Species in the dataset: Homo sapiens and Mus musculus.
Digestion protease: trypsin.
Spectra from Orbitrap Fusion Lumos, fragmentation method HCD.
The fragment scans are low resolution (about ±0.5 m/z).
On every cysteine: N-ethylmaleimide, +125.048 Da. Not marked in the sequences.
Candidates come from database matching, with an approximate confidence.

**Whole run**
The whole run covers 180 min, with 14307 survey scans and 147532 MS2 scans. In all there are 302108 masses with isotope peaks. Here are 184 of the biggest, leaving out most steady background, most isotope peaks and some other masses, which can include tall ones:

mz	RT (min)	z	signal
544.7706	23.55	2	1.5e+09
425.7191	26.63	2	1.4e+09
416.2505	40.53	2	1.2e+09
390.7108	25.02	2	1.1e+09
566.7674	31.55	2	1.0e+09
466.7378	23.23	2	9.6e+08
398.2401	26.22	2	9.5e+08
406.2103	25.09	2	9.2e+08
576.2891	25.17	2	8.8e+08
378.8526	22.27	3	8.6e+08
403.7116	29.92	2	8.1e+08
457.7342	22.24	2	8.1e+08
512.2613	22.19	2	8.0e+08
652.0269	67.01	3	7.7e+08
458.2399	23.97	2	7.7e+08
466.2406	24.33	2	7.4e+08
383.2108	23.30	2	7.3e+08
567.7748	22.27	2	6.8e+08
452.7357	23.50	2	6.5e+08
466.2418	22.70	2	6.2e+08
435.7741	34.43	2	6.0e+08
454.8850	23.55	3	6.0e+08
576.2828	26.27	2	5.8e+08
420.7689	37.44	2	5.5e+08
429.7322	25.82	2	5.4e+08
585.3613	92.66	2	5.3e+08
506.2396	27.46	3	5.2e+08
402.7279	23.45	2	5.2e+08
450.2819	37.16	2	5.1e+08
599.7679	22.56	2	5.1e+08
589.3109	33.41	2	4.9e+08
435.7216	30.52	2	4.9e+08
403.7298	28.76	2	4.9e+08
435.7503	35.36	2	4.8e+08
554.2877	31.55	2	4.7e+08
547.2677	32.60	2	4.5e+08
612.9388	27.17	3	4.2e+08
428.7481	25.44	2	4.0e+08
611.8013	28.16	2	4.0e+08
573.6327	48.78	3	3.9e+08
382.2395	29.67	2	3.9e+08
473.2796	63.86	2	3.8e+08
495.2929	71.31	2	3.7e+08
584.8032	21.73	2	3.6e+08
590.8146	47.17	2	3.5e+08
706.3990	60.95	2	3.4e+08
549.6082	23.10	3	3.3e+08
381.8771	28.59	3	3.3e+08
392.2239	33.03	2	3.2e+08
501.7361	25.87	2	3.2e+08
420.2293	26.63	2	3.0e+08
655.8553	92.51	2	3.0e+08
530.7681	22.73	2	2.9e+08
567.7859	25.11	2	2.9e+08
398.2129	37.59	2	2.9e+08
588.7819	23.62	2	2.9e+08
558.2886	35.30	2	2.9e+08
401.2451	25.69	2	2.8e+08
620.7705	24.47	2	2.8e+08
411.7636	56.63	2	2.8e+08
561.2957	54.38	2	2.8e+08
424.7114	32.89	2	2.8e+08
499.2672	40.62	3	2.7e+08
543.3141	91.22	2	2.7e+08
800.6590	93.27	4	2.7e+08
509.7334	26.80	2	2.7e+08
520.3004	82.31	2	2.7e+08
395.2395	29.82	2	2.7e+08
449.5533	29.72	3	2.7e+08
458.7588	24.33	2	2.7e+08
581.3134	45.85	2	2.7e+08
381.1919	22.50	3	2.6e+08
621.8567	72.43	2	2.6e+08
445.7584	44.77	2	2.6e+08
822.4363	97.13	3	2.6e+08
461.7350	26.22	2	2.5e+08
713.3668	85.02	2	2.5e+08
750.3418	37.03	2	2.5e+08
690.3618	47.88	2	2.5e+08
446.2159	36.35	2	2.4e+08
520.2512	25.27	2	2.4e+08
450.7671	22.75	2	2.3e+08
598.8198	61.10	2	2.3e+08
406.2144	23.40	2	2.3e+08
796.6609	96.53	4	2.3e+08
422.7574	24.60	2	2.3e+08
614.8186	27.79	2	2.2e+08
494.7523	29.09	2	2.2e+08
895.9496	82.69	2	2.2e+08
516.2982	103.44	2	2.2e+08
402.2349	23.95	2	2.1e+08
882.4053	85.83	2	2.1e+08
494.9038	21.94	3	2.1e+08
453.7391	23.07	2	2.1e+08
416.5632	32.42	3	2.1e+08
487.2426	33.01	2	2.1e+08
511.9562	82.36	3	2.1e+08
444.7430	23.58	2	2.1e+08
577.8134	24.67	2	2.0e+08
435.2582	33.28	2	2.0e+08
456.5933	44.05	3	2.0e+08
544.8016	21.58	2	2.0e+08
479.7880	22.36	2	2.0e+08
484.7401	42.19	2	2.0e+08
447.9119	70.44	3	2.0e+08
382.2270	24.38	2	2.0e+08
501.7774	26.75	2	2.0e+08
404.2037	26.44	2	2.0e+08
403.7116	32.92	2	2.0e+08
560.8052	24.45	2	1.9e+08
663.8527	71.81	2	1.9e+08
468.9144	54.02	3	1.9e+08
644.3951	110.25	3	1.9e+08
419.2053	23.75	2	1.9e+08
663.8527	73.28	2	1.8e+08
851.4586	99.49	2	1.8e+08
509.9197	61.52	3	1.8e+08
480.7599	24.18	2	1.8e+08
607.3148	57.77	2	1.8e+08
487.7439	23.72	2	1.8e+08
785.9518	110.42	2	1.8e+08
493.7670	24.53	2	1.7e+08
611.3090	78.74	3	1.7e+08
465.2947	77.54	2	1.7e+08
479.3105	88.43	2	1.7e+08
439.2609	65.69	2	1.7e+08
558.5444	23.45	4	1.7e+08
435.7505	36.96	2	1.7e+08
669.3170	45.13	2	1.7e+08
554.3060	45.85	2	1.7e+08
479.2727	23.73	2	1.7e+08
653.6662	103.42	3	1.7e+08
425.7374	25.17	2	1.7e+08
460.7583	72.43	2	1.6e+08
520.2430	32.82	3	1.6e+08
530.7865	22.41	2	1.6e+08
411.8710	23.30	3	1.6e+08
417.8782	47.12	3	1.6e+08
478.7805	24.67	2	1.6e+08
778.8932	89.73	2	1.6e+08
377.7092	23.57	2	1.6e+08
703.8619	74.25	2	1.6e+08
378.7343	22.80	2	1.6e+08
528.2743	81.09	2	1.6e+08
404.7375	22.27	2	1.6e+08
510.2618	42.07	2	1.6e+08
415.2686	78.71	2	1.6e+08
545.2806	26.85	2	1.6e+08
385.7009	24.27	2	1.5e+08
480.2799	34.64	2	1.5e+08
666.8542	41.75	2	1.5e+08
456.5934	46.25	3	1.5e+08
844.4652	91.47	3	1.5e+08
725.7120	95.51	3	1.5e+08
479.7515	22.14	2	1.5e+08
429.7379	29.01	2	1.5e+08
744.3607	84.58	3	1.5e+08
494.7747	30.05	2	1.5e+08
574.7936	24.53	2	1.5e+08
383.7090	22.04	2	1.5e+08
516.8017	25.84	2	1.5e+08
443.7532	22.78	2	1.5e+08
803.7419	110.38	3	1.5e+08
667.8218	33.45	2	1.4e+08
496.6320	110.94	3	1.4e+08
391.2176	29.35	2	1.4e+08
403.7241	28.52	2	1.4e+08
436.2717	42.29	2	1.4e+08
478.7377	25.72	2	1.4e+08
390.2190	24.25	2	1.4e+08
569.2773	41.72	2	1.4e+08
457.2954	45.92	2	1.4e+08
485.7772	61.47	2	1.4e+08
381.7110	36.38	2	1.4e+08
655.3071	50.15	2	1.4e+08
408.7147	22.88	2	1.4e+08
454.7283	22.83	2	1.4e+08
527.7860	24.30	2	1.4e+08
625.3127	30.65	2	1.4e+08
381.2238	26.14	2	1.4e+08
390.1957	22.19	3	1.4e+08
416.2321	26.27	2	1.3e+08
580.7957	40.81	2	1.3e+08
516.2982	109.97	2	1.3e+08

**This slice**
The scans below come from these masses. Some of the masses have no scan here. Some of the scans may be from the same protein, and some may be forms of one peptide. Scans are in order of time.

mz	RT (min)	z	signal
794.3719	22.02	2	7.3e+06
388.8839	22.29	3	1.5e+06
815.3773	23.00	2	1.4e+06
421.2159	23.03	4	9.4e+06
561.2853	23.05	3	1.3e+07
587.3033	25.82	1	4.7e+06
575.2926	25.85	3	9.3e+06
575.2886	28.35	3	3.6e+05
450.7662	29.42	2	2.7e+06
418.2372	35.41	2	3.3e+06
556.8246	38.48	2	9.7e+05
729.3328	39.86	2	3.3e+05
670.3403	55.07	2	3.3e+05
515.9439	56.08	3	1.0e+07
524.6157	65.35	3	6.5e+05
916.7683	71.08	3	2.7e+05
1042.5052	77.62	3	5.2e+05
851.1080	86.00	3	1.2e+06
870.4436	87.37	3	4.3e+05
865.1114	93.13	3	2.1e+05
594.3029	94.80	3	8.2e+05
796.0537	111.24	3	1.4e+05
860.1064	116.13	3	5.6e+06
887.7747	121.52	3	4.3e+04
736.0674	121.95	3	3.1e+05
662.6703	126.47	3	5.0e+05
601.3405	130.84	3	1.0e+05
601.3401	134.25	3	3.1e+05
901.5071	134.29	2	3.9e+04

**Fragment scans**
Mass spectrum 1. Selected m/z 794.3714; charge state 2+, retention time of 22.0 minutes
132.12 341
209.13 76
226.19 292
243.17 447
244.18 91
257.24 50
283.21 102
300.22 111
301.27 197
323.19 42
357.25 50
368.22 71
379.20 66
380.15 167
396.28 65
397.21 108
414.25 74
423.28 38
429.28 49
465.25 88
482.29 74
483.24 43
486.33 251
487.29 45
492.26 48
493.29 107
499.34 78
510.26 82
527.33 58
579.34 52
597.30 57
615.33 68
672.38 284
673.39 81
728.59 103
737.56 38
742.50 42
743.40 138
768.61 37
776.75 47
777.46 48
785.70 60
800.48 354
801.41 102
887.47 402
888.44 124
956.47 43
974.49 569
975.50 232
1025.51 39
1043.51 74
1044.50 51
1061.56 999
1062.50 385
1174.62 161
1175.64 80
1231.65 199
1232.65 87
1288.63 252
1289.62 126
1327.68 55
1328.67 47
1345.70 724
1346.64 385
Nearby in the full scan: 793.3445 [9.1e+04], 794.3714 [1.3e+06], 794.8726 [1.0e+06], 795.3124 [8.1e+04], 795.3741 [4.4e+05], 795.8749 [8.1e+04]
Identified fragments: 244.18 [y2]; 301.27 [y3]; 429.28 [y4]; 486.33 [y5]; 615.33 [y6]; 672.38 [y7]; 743.40 [y8]; 800.48 [y9]; 887.47 [y10]; 974.49 [y11]; 1061.56 [y12]; 1174.62 [y13]; 1231.65 [y14]; 1288.63 [y15]; 1345.70 [y16]; 737.56 [y17²⁺]; 243.17 [b2]; 300.22 [b3]; 357.25 [b4]; 414.25 [b5]; 527.33 [b6]; 1043.51 [y12-H2O]; 728.59 [y17-H2O²⁺]; 396.28 [b5-H2O]; 397.21 [b5-NH3]; 510.26 [b6-NH3]; 597.30 [b7-NH3]; 499.34 [a6]; 226.19 [b2-NH3 or y2-H2O]; 283.21 [y3-H2O or b3-NH3]; 487.29 [y5 isotope]; 801.41 [y9 isotope]; 888.44 [y10 isotope]; 975.50 [y11 isotope]; 1062.50 [y12 isotope]; 1175.64 [y13 isotope]; 1232.65 [y14 isotope]; 1289.62 [y15 isotope]; 1346.64 [y16 isotope]
ID: NQGGGLSSSGAGEGQGPK
Chance of being right: 99%
From: Bifunctional glutamate/proline--tRNA ligase (EPRS1, P07814, Homo sapiens)

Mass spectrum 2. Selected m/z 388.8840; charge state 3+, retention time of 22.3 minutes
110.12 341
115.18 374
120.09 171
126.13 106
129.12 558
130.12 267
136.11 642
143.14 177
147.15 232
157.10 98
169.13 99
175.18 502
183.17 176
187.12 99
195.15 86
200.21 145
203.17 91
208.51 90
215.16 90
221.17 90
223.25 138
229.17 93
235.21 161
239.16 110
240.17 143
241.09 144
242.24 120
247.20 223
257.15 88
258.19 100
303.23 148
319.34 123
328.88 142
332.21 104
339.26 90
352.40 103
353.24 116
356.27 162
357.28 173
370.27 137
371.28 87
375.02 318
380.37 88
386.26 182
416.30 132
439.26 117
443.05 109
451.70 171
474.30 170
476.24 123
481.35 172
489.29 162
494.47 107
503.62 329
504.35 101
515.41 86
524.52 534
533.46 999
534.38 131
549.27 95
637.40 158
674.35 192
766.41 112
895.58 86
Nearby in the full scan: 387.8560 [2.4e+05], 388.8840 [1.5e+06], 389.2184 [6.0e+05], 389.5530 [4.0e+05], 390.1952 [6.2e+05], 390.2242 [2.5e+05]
Identified fragments: 175.18 [y1]; 416.30 [y3]; 258.19 [b2]; 357.28 [b3]; 375.02 [b6²⁺]; 439.26 [b7²⁺]; 157.10 [y1-H2O]; 240.17 [b2-H2O]; 241.09 [b2-NH3]; 339.26 [b3-H2O]; 136.11 [imm(Y)]
ID: EKVTYQQLR
Chance of being right: 95%
From: Epiplakin (Eppk1, Q8R0W0, Mus musculus)

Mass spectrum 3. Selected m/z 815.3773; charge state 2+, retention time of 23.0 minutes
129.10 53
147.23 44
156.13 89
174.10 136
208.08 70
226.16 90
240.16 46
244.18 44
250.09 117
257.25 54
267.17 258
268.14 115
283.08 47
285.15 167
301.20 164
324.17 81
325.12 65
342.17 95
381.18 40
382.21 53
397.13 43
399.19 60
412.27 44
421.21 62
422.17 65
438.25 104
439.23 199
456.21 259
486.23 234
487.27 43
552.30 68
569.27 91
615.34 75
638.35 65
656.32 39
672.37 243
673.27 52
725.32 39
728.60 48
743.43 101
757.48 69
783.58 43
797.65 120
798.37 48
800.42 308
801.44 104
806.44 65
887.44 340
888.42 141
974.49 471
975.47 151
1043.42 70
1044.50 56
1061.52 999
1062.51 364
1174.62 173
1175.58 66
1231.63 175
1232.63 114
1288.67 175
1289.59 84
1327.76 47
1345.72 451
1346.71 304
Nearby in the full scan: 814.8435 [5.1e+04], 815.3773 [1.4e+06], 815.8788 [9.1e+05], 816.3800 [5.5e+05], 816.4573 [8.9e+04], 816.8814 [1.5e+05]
Identified fragments: none
ID: unknown

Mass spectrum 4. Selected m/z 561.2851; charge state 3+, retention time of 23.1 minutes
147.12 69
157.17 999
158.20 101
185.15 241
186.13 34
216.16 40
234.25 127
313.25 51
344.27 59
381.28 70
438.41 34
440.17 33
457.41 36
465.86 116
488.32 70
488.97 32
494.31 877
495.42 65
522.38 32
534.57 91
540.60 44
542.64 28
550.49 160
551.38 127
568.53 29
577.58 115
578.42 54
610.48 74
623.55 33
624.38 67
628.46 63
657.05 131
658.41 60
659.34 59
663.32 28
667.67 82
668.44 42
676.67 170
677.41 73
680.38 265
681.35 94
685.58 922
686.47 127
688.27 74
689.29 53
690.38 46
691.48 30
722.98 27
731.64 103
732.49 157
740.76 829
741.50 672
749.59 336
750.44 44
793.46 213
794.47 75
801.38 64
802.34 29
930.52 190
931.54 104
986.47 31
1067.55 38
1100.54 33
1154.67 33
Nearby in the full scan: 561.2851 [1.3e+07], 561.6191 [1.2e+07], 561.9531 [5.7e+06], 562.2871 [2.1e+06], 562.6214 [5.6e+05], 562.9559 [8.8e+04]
Identified fragments: 147.12 [y1]; 234.25 [y2]; 381.28 [y3]; 680.38 [y6]; 793.46 [y7]; 930.52 [y8]; 465.86 [y8²⁺]; 1067.55 [y9]; 534.57 [y9²⁺]; 1154.67 [y10]; 577.58 [y10²⁺]; 628.46 [y11²⁺]; 657.05 [y12²⁺]; 685.58 [y13²⁺]; 749.59 [y14²⁺]; 185.15 [b2]; 313.25 [b3]; 216.16 [y2-H2O]; 663.32 [y6-NH3]; 157.17 [a2]; 681.35 [y6 isotope]; 794.47 [y7 isotope]; 931.54 [y8 isotope]
ID: AIQGGTSHHLGQNFSK
Chance of being right: 99%
From: Bifunctional glutamate/proline--tRNA ligase (EPRS1, P07814, Homo sapiens)

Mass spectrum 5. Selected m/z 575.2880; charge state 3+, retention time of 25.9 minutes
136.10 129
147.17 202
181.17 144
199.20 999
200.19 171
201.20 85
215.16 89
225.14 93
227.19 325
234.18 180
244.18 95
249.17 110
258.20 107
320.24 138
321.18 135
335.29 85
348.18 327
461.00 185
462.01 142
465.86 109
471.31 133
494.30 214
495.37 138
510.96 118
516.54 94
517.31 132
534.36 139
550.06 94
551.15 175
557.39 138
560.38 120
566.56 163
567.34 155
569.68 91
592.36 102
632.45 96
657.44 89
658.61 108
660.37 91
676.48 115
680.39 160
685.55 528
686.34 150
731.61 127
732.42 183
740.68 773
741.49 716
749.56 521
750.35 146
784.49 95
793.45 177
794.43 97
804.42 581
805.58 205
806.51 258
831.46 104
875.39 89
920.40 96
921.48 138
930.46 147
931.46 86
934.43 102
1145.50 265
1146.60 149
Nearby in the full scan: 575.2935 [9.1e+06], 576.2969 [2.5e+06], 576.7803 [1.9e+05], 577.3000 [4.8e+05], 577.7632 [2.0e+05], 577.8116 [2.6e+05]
Compared with scan 4, this peptide measures about 42.01 Da heavier. Recurring here: scan 4's y2, y6, y7, y8, y8²⁺, y9²⁺, y13²⁺ and y14²⁺. Shifted by that mass: scan 4's b2 to 227.19.
Identified fragments: 147.17 [y1]; 234.18 [y2]; 680.39 [y6]; 793.45 [y7]; 930.46 [y8]; 465.86 [y8²⁺]; 534.36 [y9²⁺]; 685.55 [y13²⁺]; 749.56 [y14²⁺]; 227.19 [b2]; 199.20 [a2]
ID: (+42.01)-AIQGGTSHHLGQNFSK
Chance of being right: 85%
From: Bifunctional glutamate/proline--tRNA ligase (EPRS1, P07814, Homo sapiens)

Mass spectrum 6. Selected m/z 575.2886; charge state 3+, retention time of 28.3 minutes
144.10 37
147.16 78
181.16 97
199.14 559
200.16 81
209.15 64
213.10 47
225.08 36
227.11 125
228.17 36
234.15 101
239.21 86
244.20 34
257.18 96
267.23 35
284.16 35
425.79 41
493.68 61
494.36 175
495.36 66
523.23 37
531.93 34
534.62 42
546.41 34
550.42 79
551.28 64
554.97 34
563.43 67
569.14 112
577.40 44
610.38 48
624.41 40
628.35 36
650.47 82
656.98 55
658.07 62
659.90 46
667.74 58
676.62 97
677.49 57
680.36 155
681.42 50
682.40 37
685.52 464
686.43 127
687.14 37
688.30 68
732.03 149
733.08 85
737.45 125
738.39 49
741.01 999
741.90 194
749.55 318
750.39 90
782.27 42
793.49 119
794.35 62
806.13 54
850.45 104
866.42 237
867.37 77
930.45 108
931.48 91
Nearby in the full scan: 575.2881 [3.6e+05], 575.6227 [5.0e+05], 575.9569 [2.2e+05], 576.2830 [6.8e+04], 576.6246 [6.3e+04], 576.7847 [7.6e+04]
Same precursor as scan 5, but 2 min later. Shared peaks include that scan's b2, y1, y2, y6, y7, y8, y13²⁺ and y14²⁺.
Identified fragments: 147.16 [y1]; 234.15 [y2]; 680.36 [y6]; 793.49 [y7]; 930.45 [y8]; 628.35 [y11²⁺]; 656.98 [y12²⁺]; 685.52 [y13²⁺]; 749.55 [y14²⁺]; 806.13 [y15²⁺]; 227.11 [b2]; 209.15 [b2-H2O]; 199.14 [a2]; 681.42 [y6 isotope]
ID: (+42.01)-AIQGGTSHHLGQNFSK
Chance of being right: 85%
From: Bifunctional glutamate/proline--tRNA ligase (EPRS1, P07814, Homo sapiens)

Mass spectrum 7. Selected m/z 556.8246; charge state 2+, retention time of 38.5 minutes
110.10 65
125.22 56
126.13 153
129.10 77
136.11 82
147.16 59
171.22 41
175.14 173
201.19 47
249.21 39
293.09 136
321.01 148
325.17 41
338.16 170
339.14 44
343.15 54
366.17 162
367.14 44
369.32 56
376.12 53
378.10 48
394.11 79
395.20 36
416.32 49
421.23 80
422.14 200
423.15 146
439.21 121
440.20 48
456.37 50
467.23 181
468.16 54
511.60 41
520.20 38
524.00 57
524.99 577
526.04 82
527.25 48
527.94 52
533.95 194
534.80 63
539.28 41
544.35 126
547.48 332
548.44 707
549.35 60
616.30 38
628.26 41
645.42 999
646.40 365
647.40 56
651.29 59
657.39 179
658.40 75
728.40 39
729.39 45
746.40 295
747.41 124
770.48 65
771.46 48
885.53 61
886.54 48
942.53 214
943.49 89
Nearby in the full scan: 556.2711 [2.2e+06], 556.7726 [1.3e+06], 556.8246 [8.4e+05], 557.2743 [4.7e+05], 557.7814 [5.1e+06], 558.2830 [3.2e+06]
Identified fragments: 175.14 [y1]; 416.32 [y3]; 544.35 [y4]; 657.39 [y5]; 770.48 [y6]; 885.53 [y7]; 942.53 [y8]; 171.22 [b1]; 343.15 [b3]; 456.37 [b4]; 325.17 [b3-H2O]; 439.21 [b4-NH3]; 547.48 [parent-H2O²⁺]; 440.20 [b4-NH3 isotope]; 658.40 [y5 isotope]; 943.49 [y8 isotope]
ID: (+42.01)-KGDIIQLQR
Chance of being right: 70%
Runners-up: K(+42.01)GDIIQLQR 20%
From: Bifunctional glutamate/proline--tRNA ligase (EPRS1, P07814, Homo sapiens)

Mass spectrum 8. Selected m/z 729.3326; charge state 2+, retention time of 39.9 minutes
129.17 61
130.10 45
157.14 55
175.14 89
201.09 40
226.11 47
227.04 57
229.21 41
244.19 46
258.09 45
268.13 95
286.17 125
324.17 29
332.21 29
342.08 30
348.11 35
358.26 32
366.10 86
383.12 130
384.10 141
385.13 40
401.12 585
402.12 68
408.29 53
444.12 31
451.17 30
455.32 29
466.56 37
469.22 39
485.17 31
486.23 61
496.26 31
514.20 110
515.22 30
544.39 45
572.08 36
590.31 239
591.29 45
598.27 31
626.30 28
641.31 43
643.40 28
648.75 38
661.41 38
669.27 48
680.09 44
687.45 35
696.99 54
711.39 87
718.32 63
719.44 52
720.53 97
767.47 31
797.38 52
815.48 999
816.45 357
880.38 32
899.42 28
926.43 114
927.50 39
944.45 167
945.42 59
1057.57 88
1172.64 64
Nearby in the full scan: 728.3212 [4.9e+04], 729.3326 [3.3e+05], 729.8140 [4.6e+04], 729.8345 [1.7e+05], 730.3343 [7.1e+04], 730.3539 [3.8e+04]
Identified fragments: 590.31 [y6]; 661.41 [y7]; 718.32 [y8]; 815.48 [y9]; 408.29 [y9²⁺]; 944.45 [y10]; 1057.57 [y11]; 1172.64 [y12]; 286.17 [b2]; 401.12 [b3]; 514.20 [b4]; 129.17 [y1-H2O]; 201.09 [y2-NH3]; 926.43 [y10-H2O]; 268.13 [b2-H2O]; 383.12 [b3-H2O]; 384.10 [b3-NH3]; 496.26 [b4-H2O]; 626.30 [b5-NH3]; 486.23 [a4]; 720.53 [parent-H2O²⁺]; 385.13 [b3-NH3 isotope]; 402.12 [b3 isotope]; 515.22 [b4 isotope]; 591.29 [y6 isotope]; 816.45 [y9 isotope]; 945.42 [y10 isotope]
ID: (+42.01)-DQDLEPGAPSMGAK
Chance of being right: 50%
From: Bifunctional glutamate/proline--tRNA ligase (EPRS1, P07814, Homo sapiens), if the peptide is right

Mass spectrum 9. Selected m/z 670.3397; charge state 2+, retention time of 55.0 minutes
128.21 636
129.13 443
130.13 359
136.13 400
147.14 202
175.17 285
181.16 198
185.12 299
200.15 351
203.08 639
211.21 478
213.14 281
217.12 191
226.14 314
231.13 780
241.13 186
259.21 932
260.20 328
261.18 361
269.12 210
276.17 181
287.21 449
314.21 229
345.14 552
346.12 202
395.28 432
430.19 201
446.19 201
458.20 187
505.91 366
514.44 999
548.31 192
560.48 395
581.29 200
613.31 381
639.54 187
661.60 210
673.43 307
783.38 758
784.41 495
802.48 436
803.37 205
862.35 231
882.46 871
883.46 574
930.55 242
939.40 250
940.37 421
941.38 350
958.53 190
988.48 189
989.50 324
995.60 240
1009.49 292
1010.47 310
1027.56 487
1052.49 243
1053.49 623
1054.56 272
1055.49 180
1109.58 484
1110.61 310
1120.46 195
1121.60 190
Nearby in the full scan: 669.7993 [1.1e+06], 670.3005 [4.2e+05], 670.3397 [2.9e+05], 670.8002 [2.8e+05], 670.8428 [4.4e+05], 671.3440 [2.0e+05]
Identified fragments: 147.14 [y1]; 395.28 [y3]; 581.29 [y5]; 783.38 [y7]; 882.46 [y8]; 995.60 [y9]; 1109.58 [y10]; 231.13 [b2]; 345.14 [b3]; 458.20 [b4]; 276.17 [y2-H2O]; 213.14 [b2-H2O]; 203.08 [a2]; 430.19 [a4]; 661.60 [parent-H2O²⁺]; 784.41 [y7 isotope]; 883.46 [y8 isotope]; 1110.61 [y10 isotope]
ID: TENLVDSSVTFK
Chance of being right: 99%
From: Vesicle-associated membrane protein 7 (VAMP7, P51809, Homo sapiens)

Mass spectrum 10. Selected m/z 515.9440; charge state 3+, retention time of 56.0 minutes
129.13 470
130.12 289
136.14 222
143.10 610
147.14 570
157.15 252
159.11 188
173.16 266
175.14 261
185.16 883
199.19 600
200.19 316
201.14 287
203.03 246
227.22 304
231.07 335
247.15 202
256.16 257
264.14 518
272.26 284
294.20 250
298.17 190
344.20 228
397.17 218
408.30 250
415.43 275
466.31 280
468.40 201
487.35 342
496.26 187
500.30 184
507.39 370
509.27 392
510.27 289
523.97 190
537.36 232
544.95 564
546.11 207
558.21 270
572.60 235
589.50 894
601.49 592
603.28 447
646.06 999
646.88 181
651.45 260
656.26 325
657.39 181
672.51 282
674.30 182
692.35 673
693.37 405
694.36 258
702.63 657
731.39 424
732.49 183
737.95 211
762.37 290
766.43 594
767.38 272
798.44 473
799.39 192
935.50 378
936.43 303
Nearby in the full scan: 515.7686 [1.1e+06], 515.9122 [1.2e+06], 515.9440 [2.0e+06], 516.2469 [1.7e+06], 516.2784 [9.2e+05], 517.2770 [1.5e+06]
Identified fragments: 147.14 [y1]; 294.20 [y2]; 408.30 [y3]; 507.39 [y4]; 798.44 [y6]; 935.50 [y7]; 468.40 [y7²⁺]; 589.50 [y9²⁺]; 646.06 [y10²⁺]; 702.63 [y11²⁺]; 737.95 [y12²⁺]; 143.10 [b2]; 256.16 [b3]; 129.13 [y1-H2O]; 466.31 [b5-NH3]; 136.14 [imm(Y)]; 799.39 [y6 isotope]
ID: AALLNQHYQVNFK
Chance of being right: 99%
From: Bifunctional glutamate/proline--tRNA ligase (EPRS1, P07814, Homo sapiens)

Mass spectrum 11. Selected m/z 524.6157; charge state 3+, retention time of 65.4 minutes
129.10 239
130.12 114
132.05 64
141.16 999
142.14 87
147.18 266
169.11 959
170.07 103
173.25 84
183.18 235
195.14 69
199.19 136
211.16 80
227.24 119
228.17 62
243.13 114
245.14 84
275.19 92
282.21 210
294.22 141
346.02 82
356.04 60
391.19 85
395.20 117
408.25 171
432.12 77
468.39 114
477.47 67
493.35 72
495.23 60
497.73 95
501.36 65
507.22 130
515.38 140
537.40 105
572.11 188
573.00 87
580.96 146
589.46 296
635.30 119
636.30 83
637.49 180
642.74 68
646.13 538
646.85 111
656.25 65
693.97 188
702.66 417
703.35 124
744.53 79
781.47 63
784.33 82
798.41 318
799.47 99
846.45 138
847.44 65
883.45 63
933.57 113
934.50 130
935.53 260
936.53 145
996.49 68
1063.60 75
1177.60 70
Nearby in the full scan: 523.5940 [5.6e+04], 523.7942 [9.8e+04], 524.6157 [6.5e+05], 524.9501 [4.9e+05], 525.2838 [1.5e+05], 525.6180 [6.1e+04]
Compared with scan 10, the neutral mass is about 26.02 Da heavier. The peaks in common include that scan's y3, y4, y6, y7, y7²⁺, y9²⁺, y10²⁺ and y11²⁺. Moved by the same mass: that scan's b2 to 169.11, b3 to 282.21.
Identified fragments: 147.18 [y1]; 294.22 [y2]; 408.25 [y3]; 507.22 [y4]; 635.30 [y5]; 798.41 [y6]; 935.53 [y7]; 468.39 [y7²⁺]; 1063.60 [y8]; 1177.60 [y9]; 589.46 [y9²⁺]; 646.13 [y10²⁺]; 702.66 [y11²⁺]; 169.11 [b2]; 282.21 [b3]; 395.20 [b4]; 129.10 [y1-H2O]; 781.47 [y6-NH3]; 141.16 [a2]; 391.19 [y3-NH3 or y6-NH3²⁺]; 637.49 [b6 or y10-NH3²⁺]; 799.47 [y6 isotope]; 936.53 [y7 isotope]
ID: (+26.02)-AALLNQHYQVNFK
Chance of being right: 85%
From: Bifunctional glutamate/proline--tRNA ligase (EPRS1, P07814, Homo sapiens)

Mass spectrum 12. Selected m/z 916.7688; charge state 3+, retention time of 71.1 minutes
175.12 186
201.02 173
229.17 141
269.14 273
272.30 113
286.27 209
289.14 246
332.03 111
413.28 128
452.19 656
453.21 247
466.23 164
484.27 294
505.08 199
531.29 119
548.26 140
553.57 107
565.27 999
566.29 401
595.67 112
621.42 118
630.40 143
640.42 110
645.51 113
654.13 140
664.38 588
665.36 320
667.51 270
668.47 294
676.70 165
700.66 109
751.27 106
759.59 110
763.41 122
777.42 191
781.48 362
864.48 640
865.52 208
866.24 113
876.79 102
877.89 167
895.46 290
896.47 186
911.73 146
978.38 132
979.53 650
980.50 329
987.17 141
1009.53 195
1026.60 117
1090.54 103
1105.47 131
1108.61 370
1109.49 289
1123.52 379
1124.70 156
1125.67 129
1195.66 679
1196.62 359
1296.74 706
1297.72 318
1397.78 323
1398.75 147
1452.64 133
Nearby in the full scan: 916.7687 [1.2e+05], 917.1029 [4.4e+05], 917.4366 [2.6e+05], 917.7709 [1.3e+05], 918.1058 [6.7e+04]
Identified fragments: 175.12 [y1]; 289.14 [y2]; 452.19 [y3]; 565.27 [y4]; 664.38 [y5]; 864.48 [y7]; 979.53 [y8]; 1108.61 [y9]; 1195.66 [y10]; 1296.74 [y11]; 1397.78 [y12]; 286.27 [b2]; 484.27 [b4]; 668.47 [b6]; 781.48 [b7]; 895.46 [b8]; 1009.53 [b9]; 1123.52 [b10]; 676.70 [b11²⁺]; 1452.64 [b12]; 548.26 [y4-NH3]; 1090.54 [y9-H2O]; 269.14 [b2-NH3]; 466.23 [b4-H2O]; 763.41 [b7-H2O]; 1105.47 [b10-H2O]; 667.51 [b11-H2O²⁺]; 777.42 [y6 or b13²⁺]; 453.21 [y3 isotope]; 566.29 [y4 isotope]; 665.36 [y5 isotope]; 865.52 [y7 isotope]; 896.47 [b8 isotope]; 980.50 [y8 isotope]; 1109.49 [y9 isotope]; 1124.70 [b10 isotope]; 1196.62 [y10 isotope]; 1297.72 [y11 isotope]; 1398.75 [y12 isotope]
ID: ERPTPSLNNNCTTSEDSLVLYNR
Chance of being right: 99%
From: Bifunctional glutamate/proline--tRNA ligase (EPRS1, P07814, Homo sapiens)

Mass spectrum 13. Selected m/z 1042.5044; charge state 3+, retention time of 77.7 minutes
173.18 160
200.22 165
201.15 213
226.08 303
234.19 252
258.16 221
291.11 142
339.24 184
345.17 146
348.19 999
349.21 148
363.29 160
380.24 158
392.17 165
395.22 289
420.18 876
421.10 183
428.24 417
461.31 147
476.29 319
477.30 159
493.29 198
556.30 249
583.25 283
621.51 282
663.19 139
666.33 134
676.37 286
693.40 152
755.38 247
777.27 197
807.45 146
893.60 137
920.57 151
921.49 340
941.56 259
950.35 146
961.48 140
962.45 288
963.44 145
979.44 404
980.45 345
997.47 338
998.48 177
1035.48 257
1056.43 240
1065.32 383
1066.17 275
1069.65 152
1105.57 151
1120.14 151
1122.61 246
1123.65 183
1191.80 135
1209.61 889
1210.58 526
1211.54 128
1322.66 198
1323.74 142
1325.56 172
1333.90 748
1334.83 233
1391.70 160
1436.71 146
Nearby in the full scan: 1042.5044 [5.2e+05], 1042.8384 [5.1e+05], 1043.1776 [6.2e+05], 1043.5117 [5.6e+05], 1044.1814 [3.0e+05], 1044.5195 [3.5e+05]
Identified fragments: 234.19 [y2]; 363.29 [y3]; 476.29 [y4]; 676.37 [y6]; 921.49 [y9]; 461.31 [y9²⁺]; 1035.48 [y10]; 1122.61 [y11]; 1209.61 [y12]; 1322.66 [y13]; 1436.71 [y14]; 1065.32 [y21²⁺]; 997.47 [b9]; 1391.70 [b13]; 1325.56 [b26²⁺]; 345.17 [y3-H2O]; 1105.57 [y11-NH3]; 420.18 [b4-H2O]; 583.25 [b5-H2O]; 979.44 [b9-H2O]; 893.60 [b17-H2O²⁺]; 421.10 [b4-H2O isotope]; 998.48 [b9 isotope]; 1123.65 [y11 isotope]; 1210.58 [y12 isotope]; 1323.74 [y13 isotope]
ID: TGQEYKPGNPPAEIGQNISSNSSASILESK, carrying a sodium ion in place of a proton (+21.982 Da) at an undetermined site
Chance of being right: 40%
From: Bifunctional glutamate/proline--tRNA ligase (EPRS1, P07814, Homo sapiens), if the peptide is right

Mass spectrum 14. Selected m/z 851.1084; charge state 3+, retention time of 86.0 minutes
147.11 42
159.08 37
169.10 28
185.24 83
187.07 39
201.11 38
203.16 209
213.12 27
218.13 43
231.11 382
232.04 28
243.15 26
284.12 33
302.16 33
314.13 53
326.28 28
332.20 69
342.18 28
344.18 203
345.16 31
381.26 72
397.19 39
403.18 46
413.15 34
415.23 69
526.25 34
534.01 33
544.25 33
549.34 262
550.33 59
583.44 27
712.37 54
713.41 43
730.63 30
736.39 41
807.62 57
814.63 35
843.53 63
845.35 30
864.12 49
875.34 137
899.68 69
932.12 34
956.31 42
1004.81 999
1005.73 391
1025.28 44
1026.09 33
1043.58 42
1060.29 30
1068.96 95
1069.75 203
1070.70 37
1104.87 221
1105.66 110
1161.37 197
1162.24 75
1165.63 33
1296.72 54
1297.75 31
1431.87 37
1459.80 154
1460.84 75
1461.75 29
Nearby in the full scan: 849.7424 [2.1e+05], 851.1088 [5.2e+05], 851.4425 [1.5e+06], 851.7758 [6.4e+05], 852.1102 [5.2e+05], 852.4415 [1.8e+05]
Identified fragments: 147.11 [y1]; 218.13 [y2]; 381.26 [y3]; 549.34 [y5]; 712.37 [y6]; 843.53 [y7]; 1043.58 [y9]; 864.12 [y15²⁺]; 899.68 [y16²⁺]; 1004.81 [y18²⁺]; 1068.96 [y19²⁺]; 1104.87 [y20²⁺]; 1161.37 [y21²⁺]; 231.11 [b2]; 344.18 [b3]; 415.23 [b4]; 544.25 [b5]; 201.11 [y2-NH3]; 213.12 [b2-H2O]; 326.28 [b3-H2O]; 397.19 [b4-H2O]; 526.25 [b5-H2O]; 736.39 [b7-H2O]; 203.16 [a2]; 550.33 [y5 isotope]
ID: TELAEPIAIRPTSETVMYPAYAK
Chance of being right: 99%
From: Bifunctional glutamate/proline--tRNA ligase (EPRS1, P07814, Homo sapiens)

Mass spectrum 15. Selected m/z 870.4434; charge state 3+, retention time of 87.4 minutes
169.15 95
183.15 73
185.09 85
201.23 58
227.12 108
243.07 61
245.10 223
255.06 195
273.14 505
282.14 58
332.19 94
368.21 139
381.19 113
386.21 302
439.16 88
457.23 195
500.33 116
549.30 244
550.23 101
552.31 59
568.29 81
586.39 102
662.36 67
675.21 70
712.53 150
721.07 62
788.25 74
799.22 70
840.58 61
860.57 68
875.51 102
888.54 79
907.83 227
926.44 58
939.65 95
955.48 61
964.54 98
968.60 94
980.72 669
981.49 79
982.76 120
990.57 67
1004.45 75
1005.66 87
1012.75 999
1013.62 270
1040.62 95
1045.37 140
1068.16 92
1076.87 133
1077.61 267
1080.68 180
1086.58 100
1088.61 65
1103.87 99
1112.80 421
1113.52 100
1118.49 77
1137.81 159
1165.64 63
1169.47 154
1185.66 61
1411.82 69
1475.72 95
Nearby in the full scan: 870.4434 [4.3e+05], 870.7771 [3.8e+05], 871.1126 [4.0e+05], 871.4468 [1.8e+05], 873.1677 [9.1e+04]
Identified fragments: 381.19 [y3]; 227.12 [y4²⁺]; 549.30 [y5]; 907.83 [y16²⁺]; 1012.75 [y18²⁺]; 1112.80 [y20²⁺]; 1169.47 [y21²⁺]; 273.14 [b2]; 386.21 [b3]; 457.23 [b4]; 586.39 [b5]; 980.72 [b9]; 201.23 [y2-NH3]; 1068.16 [y19-H2O²⁺]; 255.06 [b2-H2O]; 368.21 [b3-H2O]; 439.16 [b4-H2O]; 568.29 [b5-H2O]; 245.10 [a2]; 550.23 [y5 isotope]
ID: (+42.01)-TELAEPIAIRPTSETVM(+15.99)YPAYAK
Chance of being right: 70%
From: Bifunctional glutamate/proline--tRNA ligase (EPRS1, P07814, Homo sapiens), if the peptide is right

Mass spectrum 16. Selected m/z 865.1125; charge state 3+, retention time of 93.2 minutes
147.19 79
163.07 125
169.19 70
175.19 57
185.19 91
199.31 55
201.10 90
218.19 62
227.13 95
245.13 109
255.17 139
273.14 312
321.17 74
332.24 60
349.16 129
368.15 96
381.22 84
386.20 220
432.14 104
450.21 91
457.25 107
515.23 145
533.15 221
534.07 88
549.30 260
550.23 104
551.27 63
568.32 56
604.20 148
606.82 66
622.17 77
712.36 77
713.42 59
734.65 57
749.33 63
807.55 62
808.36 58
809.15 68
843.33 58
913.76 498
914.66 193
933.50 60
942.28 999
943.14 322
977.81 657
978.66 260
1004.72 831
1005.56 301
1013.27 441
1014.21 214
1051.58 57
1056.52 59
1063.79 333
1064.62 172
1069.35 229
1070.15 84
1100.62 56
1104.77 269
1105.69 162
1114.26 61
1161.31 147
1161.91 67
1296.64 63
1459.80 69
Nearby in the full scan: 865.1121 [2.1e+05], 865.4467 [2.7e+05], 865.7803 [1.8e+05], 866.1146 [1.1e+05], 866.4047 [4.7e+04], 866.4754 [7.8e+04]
Compared with scan 14, this peptide measures about 42.01 Da heavier. Shared peaks include scan 14's y3, y5, y6, y7, y18²⁺, y19²⁺, y20²⁺ and y21²⁺. Shifted by that mass: scan 14's b2 to 273.14, b3 to 386.20, b4 to 457.25.
Identified fragments: 147.19 [y1]; 218.19 [y2]; 381.22 [y3]; 549.30 [y5]; 712.36 [y6]; 843.33 [y7]; 807.55 [y14²⁺]; 1004.72 [y18²⁺]; 1069.35 [y19²⁺]; 1104.77 [y20²⁺]; 1161.31 [y21²⁺]; 273.14 [b2]; 386.20 [b3]; 457.25 [b4]; 201.10 [y2-NH3]; 255.17 [b2-H2O]; 368.15 [b3-H2O]; 568.32 [b5-H2O]; 245.13 [a2]; 550.23 [y5 isotope]
ID: (+42.01)-TELAEPIAIRPTSETVMYPAYAK
Chance of being right: 85%
From: Bifunctional glutamate/proline--tRNA ligase (EPRS1, P07814, Homo sapiens)

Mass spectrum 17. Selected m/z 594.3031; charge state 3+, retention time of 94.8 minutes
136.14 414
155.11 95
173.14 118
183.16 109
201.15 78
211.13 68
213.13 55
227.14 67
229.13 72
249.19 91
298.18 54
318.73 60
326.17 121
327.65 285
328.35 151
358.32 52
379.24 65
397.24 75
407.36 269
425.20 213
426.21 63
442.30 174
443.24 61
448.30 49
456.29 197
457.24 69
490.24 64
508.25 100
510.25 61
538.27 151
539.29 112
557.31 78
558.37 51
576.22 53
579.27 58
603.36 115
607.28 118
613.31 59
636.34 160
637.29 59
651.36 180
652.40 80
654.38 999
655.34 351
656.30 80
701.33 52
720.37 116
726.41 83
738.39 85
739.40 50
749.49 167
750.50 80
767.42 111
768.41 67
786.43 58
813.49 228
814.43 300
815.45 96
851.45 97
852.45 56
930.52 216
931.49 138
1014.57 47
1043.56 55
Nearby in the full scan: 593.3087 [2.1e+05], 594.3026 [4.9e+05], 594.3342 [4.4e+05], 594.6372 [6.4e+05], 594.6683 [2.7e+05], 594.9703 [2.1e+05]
Identified fragments: 442.30 [y4]; 557.31 [y5]; 654.38 [y6]; 327.65 [y6²⁺]; 930.52 [y8]; 1043.56 [y9]; 201.15 [b2]; 298.18 [b3]; 738.39 [b6]; 851.45 [b7]; 1014.57 [b8]; 425.20 [y4-NH3]; 636.34 [y6-H2O]; 183.16 [b2-H2O]; 607.28 [b5-H2O]; 720.37 [b6-H2O]; 173.14 [a2]; 508.25 [b4-H2O or b8²⁺]; 767.42 [y7 or b13²⁺]; 136.14 [imm(Y)]; 426.21 [y4-NH3 isotope]; 443.24 [y4 isotope]; 655.34 [y6 isotope]; 739.40 [b6 isotope]; 852.45 [b7 isotope]; 931.49 [y8 isotope]
ID: EAPCVLIYIPDGHTK
Chance of being right: 99%
From: Bifunctional glutamate/proline--tRNA ligase (EPRS1, P07814, Homo sapiens)

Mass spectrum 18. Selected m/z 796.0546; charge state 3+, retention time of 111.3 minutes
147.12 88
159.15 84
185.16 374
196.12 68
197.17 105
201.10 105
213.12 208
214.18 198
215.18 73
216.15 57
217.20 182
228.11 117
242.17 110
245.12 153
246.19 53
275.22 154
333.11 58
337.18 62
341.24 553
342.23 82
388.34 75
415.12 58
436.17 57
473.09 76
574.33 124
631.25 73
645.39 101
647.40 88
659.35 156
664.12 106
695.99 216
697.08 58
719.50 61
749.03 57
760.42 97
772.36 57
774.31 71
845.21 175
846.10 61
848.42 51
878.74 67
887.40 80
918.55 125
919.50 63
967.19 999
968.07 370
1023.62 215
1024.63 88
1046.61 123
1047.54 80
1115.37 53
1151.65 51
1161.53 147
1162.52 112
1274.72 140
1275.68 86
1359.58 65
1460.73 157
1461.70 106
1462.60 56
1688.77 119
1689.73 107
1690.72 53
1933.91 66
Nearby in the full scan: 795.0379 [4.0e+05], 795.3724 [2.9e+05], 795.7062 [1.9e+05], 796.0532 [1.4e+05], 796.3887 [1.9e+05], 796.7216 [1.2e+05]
Identified fragments: 147.12 [y1]; 275.22 [y2]; 388.34 [y3]; 574.33 [y4]; 1046.61 [y7]; 1161.53 [y8]; 1274.72 [y9]; 1460.73 [y11]; 1688.77 [y12]; 845.21 [y12²⁺]; 918.55 [y13²⁺]; 967.19 [y14²⁺]; 645.39 [y14³⁺]; 1023.62 [y15²⁺]; 213.12 [b2]; 341.24 [b3]; 196.12 [b2-NH3]; 185.16 [a2]; 159.15 [imm(W)]; 1162.52 [y8 isotope]; 1275.68 [y9 isotope]; 1461.70 [y11 isotope]; 1689.73 [y12 isotope]
ID: IVQIPFCGEIDCEDWIKK
Chance of being right: 99%
From: Bifunctional glutamate/proline--tRNA ligase (EPRS1, P07814, Homo sapiens)

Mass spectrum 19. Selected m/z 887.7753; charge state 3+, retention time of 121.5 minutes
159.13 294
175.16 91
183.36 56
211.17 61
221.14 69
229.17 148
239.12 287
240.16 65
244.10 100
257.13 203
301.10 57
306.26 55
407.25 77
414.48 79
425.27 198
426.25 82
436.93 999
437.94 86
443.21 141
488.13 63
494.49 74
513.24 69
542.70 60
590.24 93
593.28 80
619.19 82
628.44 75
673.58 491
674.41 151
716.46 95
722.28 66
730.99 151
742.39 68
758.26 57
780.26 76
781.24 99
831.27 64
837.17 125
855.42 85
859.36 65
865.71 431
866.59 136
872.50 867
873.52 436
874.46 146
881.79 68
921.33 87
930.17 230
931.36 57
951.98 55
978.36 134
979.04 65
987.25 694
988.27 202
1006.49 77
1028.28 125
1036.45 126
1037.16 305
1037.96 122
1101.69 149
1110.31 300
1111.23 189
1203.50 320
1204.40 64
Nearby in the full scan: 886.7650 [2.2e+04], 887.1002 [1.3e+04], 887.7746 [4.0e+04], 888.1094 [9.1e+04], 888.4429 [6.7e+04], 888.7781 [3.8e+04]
Identified fragments: 175.16 [y1]; 619.19 [y5]; 872.50 [y7]; 436.93 [y7²⁺]; 494.49 [y8²⁺]; 673.58 [y11²⁺]; 730.99 [y12²⁺]; 837.17 [y14²⁺]; 865.71 [y15²⁺]; 930.17 [y16²⁺]; 987.25 [y17²⁺]; 1036.45 [y18²⁺]; 1110.31 [y19²⁺]; 1203.50 [y20²⁺]; 257.13 [b2]; 443.21 [b3]; 590.24 [b4]; 855.42 [y7-NH3]; 239.12 [b2-H2O]; 425.27 [b3-H2O]; 229.17 [a2]; 881.79 [parent-H2O³⁺]; 159.13 [imm(W)]; 873.52 [y7 isotope]
ID: (+42.01)-LTWFVNEGLVDGWDDPRFPTVR
Chance of being right: 80%
From: Bifunctional glutamate/proline--tRNA ligase (EPRS1, P07814, Homo sapiens), if the peptide is right

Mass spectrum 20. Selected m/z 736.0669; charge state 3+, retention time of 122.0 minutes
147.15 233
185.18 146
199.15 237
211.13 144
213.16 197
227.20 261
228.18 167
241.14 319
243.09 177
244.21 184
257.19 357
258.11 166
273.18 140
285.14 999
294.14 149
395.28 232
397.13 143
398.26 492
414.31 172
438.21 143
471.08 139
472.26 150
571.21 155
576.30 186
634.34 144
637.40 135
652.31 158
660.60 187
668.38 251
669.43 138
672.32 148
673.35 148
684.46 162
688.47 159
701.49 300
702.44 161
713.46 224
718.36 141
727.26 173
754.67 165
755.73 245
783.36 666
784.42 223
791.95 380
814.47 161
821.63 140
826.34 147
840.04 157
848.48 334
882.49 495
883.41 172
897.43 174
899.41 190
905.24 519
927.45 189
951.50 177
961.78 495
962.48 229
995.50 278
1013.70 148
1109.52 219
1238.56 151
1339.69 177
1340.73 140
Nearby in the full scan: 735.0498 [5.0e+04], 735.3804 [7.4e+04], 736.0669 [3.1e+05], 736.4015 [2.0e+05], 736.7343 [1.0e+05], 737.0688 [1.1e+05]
Relative to scan 9, this peptide measures about 866.51 Da heavier. The peaks in common include that scan's y1, y3, y7, y8, y9 and y10.
Identified fragments: 147.15 [y1]; 294.14 [y2]; 395.28 [y3]; 668.38 [y6]; 783.36 [y7]; 882.49 [y8]; 995.50 [y9]; 1109.52 [y10]; 1238.56 [y11]; 1339.69 [y12]; 791.95 [y14²⁺]; 848.48 [y15²⁺]; 905.24 [y16²⁺]; 961.78 [y17²⁺]; 684.46 [y18³⁺]; 285.14 [b2]; 398.26 [b3]; 257.19 [a2]; 669.43 [y6 isotope]; 784.42 [y7 isotope]; 883.41 [y8 isotope]; 1340.73 [y12 isotope]
ID: (+42.01)-LELLIDKTENLVDSSVTFK
Chance of being right: 75%
From: Vesicle-associated membrane protein 7 (VAMP7, P51809, Homo sapiens), if the peptide is right

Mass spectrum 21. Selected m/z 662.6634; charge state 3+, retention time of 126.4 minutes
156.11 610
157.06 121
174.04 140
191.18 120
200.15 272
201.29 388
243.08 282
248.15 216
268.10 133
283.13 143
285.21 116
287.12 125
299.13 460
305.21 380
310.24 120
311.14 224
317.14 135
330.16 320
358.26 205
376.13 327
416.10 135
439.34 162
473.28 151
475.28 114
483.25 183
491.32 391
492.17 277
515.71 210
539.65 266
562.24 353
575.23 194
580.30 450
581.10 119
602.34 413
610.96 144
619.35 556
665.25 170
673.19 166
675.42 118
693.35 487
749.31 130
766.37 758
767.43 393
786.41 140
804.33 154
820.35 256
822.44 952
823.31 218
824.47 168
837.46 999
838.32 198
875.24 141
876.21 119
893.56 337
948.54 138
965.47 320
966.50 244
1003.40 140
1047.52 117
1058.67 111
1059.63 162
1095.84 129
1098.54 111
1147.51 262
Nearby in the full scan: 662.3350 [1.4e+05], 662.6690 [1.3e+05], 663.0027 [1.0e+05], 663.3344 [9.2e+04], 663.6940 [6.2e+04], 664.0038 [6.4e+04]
Identified fragments: 248.15 [y2]; 305.21 [y3]; 491.32 [y5]; 619.35 [y6]; 310.24 [y6²⁺]; 766.37 [y7]; 837.46 [y8]; 965.47 [y9]; 483.25 [y9²⁺]; 376.13 [b2]; 580.30 [b4]; 693.35 [b5]; 822.44 [b6]; 893.56 [b7]; 575.23 [b9²⁺]; 610.96 [b10²⁺]; 473.28 [y5-H2O]; 948.54 [y9-NH3]; 358.26 [b2-H2O]; 562.24 [b4-H2O]; 804.33 [b6-H2O]; 675.42 [b11-H2O²⁺ or b5-H2O]; 767.43 [y7 isotope]; 823.31 [b6 isotope]; 838.32 [y8 isotope]; 966.50 [y9 isotope]
ID: (+42.01)-WFGFLEAQQAFQSVGTK
Chance of being right: 85%
From: Bifunctional glutamate/proline--tRNA ligase (EPRS1, P07814, Homo sapiens)

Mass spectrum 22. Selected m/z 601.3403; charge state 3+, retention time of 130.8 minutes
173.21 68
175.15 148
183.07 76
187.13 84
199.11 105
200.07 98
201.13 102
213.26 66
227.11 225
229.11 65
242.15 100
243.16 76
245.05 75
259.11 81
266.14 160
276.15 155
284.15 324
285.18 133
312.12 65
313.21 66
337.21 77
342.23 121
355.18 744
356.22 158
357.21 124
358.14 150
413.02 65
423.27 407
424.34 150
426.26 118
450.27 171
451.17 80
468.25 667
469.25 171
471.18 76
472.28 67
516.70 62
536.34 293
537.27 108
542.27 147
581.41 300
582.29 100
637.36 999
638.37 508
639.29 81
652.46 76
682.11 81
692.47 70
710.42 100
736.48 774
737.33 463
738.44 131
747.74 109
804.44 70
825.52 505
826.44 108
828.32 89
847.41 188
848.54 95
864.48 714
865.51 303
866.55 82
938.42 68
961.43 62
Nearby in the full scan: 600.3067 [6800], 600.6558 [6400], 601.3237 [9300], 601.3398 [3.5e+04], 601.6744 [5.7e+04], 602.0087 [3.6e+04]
Identified fragments: 175.15 [y1]; 276.15 [y2]; 423.27 [y3]; 536.34 [y4]; 637.36 [y5]; 736.48 [y6]; 864.48 [y7]; 284.15 [b2]; 355.18 [b3]; 468.25 [b4]; 581.41 [b5]; 710.42 [b6]; 825.52 [b7]; 938.42 [b8]; 259.11 [y2-NH3]; 266.14 [b2-H2O]; 337.21 [b3-H2O]; 450.27 [b4-H2O]; 692.47 [b6-H2O]; 356.22 [b3 isotope]; 424.34 [y3 isotope]; 469.25 [b4 isotope]; 537.27 [y4 isotope]; 582.29 [b5 isotope]; 638.37 [y5 isotope]; 737.33 [y6 isotope]; 826.44 [b7 isotope]; 865.51 [y7 isotope]
ID: (+42.01)-LQAILEDIQVTLFTR
Chance of being right: 85%
From: Bifunctional glutamate/proline--tRNA ligase (EPRS1, P07814, Homo sapiens)

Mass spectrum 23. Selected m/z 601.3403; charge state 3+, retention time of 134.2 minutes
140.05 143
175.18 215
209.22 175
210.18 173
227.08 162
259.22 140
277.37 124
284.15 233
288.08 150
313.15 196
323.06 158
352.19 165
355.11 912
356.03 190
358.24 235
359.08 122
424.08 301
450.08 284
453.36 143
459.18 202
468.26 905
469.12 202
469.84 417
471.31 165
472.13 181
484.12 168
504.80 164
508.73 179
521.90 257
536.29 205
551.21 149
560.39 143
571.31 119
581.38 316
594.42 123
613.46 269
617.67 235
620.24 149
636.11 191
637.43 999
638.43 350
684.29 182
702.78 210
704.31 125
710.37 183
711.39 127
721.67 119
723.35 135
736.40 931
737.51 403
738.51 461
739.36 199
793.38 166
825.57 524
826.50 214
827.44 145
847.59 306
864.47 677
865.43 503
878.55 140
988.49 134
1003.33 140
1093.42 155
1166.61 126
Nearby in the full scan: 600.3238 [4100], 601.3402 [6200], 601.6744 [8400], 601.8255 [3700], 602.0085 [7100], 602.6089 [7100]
Same precursor as scan 22, but 3 min later. The peaks in common include that scan's b5, b6, b7, y1, y4, y5, y6 and y7.
Identified fragments: 175.18 [y1]; 536.29 [y4]; 637.43 [y5]; 736.40 [y6]; 864.47 [y7]; 284.15 [b2]; 355.11 [b3]; 468.26 [b4]; 581.38 [b5]; 710.37 [b6]; 825.57 [b7]; 469.84 [b8²⁺]; 356.03 [b3 isotope]; 469.12 [b4 isotope]; 638.43 [y5 isotope]; 737.51 [y6 isotope]; 826.50 [b7 isotope]
ID: (+42.01)-LQAILEDIQVTLFTR
Chance of being right: 90%
From: Bifunctional glutamate/proline--tRNA ligase (EPRS1, P07814, Homo sapiens)

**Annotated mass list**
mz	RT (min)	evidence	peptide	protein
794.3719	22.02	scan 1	NQGGGLSSSGAGEGQGPK	EPRS1
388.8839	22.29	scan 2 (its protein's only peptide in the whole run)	EKVTYQQLR	Eppk1 (rests on one peptide)
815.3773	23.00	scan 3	not assigned	-
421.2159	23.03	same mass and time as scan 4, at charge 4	AIQGGTSHHLGQNFSK	EPRS1
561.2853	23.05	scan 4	AIQGGTSHHLGQNFSK	EPRS1
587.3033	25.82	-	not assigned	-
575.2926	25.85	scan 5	(+42.01)-AIQGGTSHHLGQNFSK	EPRS1
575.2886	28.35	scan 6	(+42.01)-AIQGGTSHHLGQNFSK	EPRS1
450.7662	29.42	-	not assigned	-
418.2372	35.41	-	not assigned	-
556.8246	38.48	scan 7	(+42.01)-KGDIIQLQR (site uncertain)	EPRS1
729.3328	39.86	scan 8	(+42.01)-DQDLEPGAPSMGAK (uncertain)	EPRS1, if the peptide is right
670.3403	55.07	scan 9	TENLVDSSVTFK	VAMP7
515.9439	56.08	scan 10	AALLNQHYQVNFK	EPRS1
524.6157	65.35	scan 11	(+26.02)-AALLNQHYQVNFK	EPRS1
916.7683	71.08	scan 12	ERPTPSLNNNCTTSEDSLVLYNR	EPRS1
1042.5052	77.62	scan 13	TGQEYKPGNPPAEIGQNISSNSSASILESK plus a sodium ion in place of a proton (+21.982 Da), site not determined (only a guess)	EPRS1, if the peptide is right
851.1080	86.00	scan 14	TELAEPIAIRPTSETVMYPAYAK	EPRS1
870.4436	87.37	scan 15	(+42.01)-TELAEPIAIRPTSETVM(+15.99)YPAYAK (uncertain)	EPRS1, if the peptide is right
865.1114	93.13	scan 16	(+42.01)-TELAEPIAIRPTSETVMYPAYAK	EPRS1
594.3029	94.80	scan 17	EAPCVLIYIPDGHTK	EPRS1
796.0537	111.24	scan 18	IVQIPFCGEIDCEDWIKK	EPRS1
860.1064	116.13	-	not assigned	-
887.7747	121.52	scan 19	(+42.01)-LTWFVNEGLVDGWDDPRFPTVR (uncertain)	EPRS1, if the peptide is right
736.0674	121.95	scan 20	(+42.01)-LELLIDKTENLVDSSVTFK (uncertain)	VAMP7, if the peptide is right
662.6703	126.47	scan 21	(+42.01)-WFGFLEAQQAFQSVGTK	EPRS1
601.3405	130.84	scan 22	(+42.01)-LQAILEDIQVTLFTR	EPRS1
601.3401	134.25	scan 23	(+42.01)-LQAILEDIQVTLFTR	EPRS1
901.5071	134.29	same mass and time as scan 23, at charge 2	(+42.01)-LQAILEDIQVTLFTR	EPRS1

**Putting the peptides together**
- Scans 1, 4, 5, 6, 7, 10, 11, 12, 14, 16, 17, 18, 21, 22 and 23: 10 peptides of Bifunctional glutamate/proline--tRNA ligase (EPRS1, P07814, Homo sapiens). These scans cover residues 150-166, 217-229, 666-674, 694-708, 734-756, 992-1009, 1110-1132, 1235-1250, 1401-1415 and 1442-1459 of its 1512 residues. Scans 8, 13, 15 and 19 may belong here too.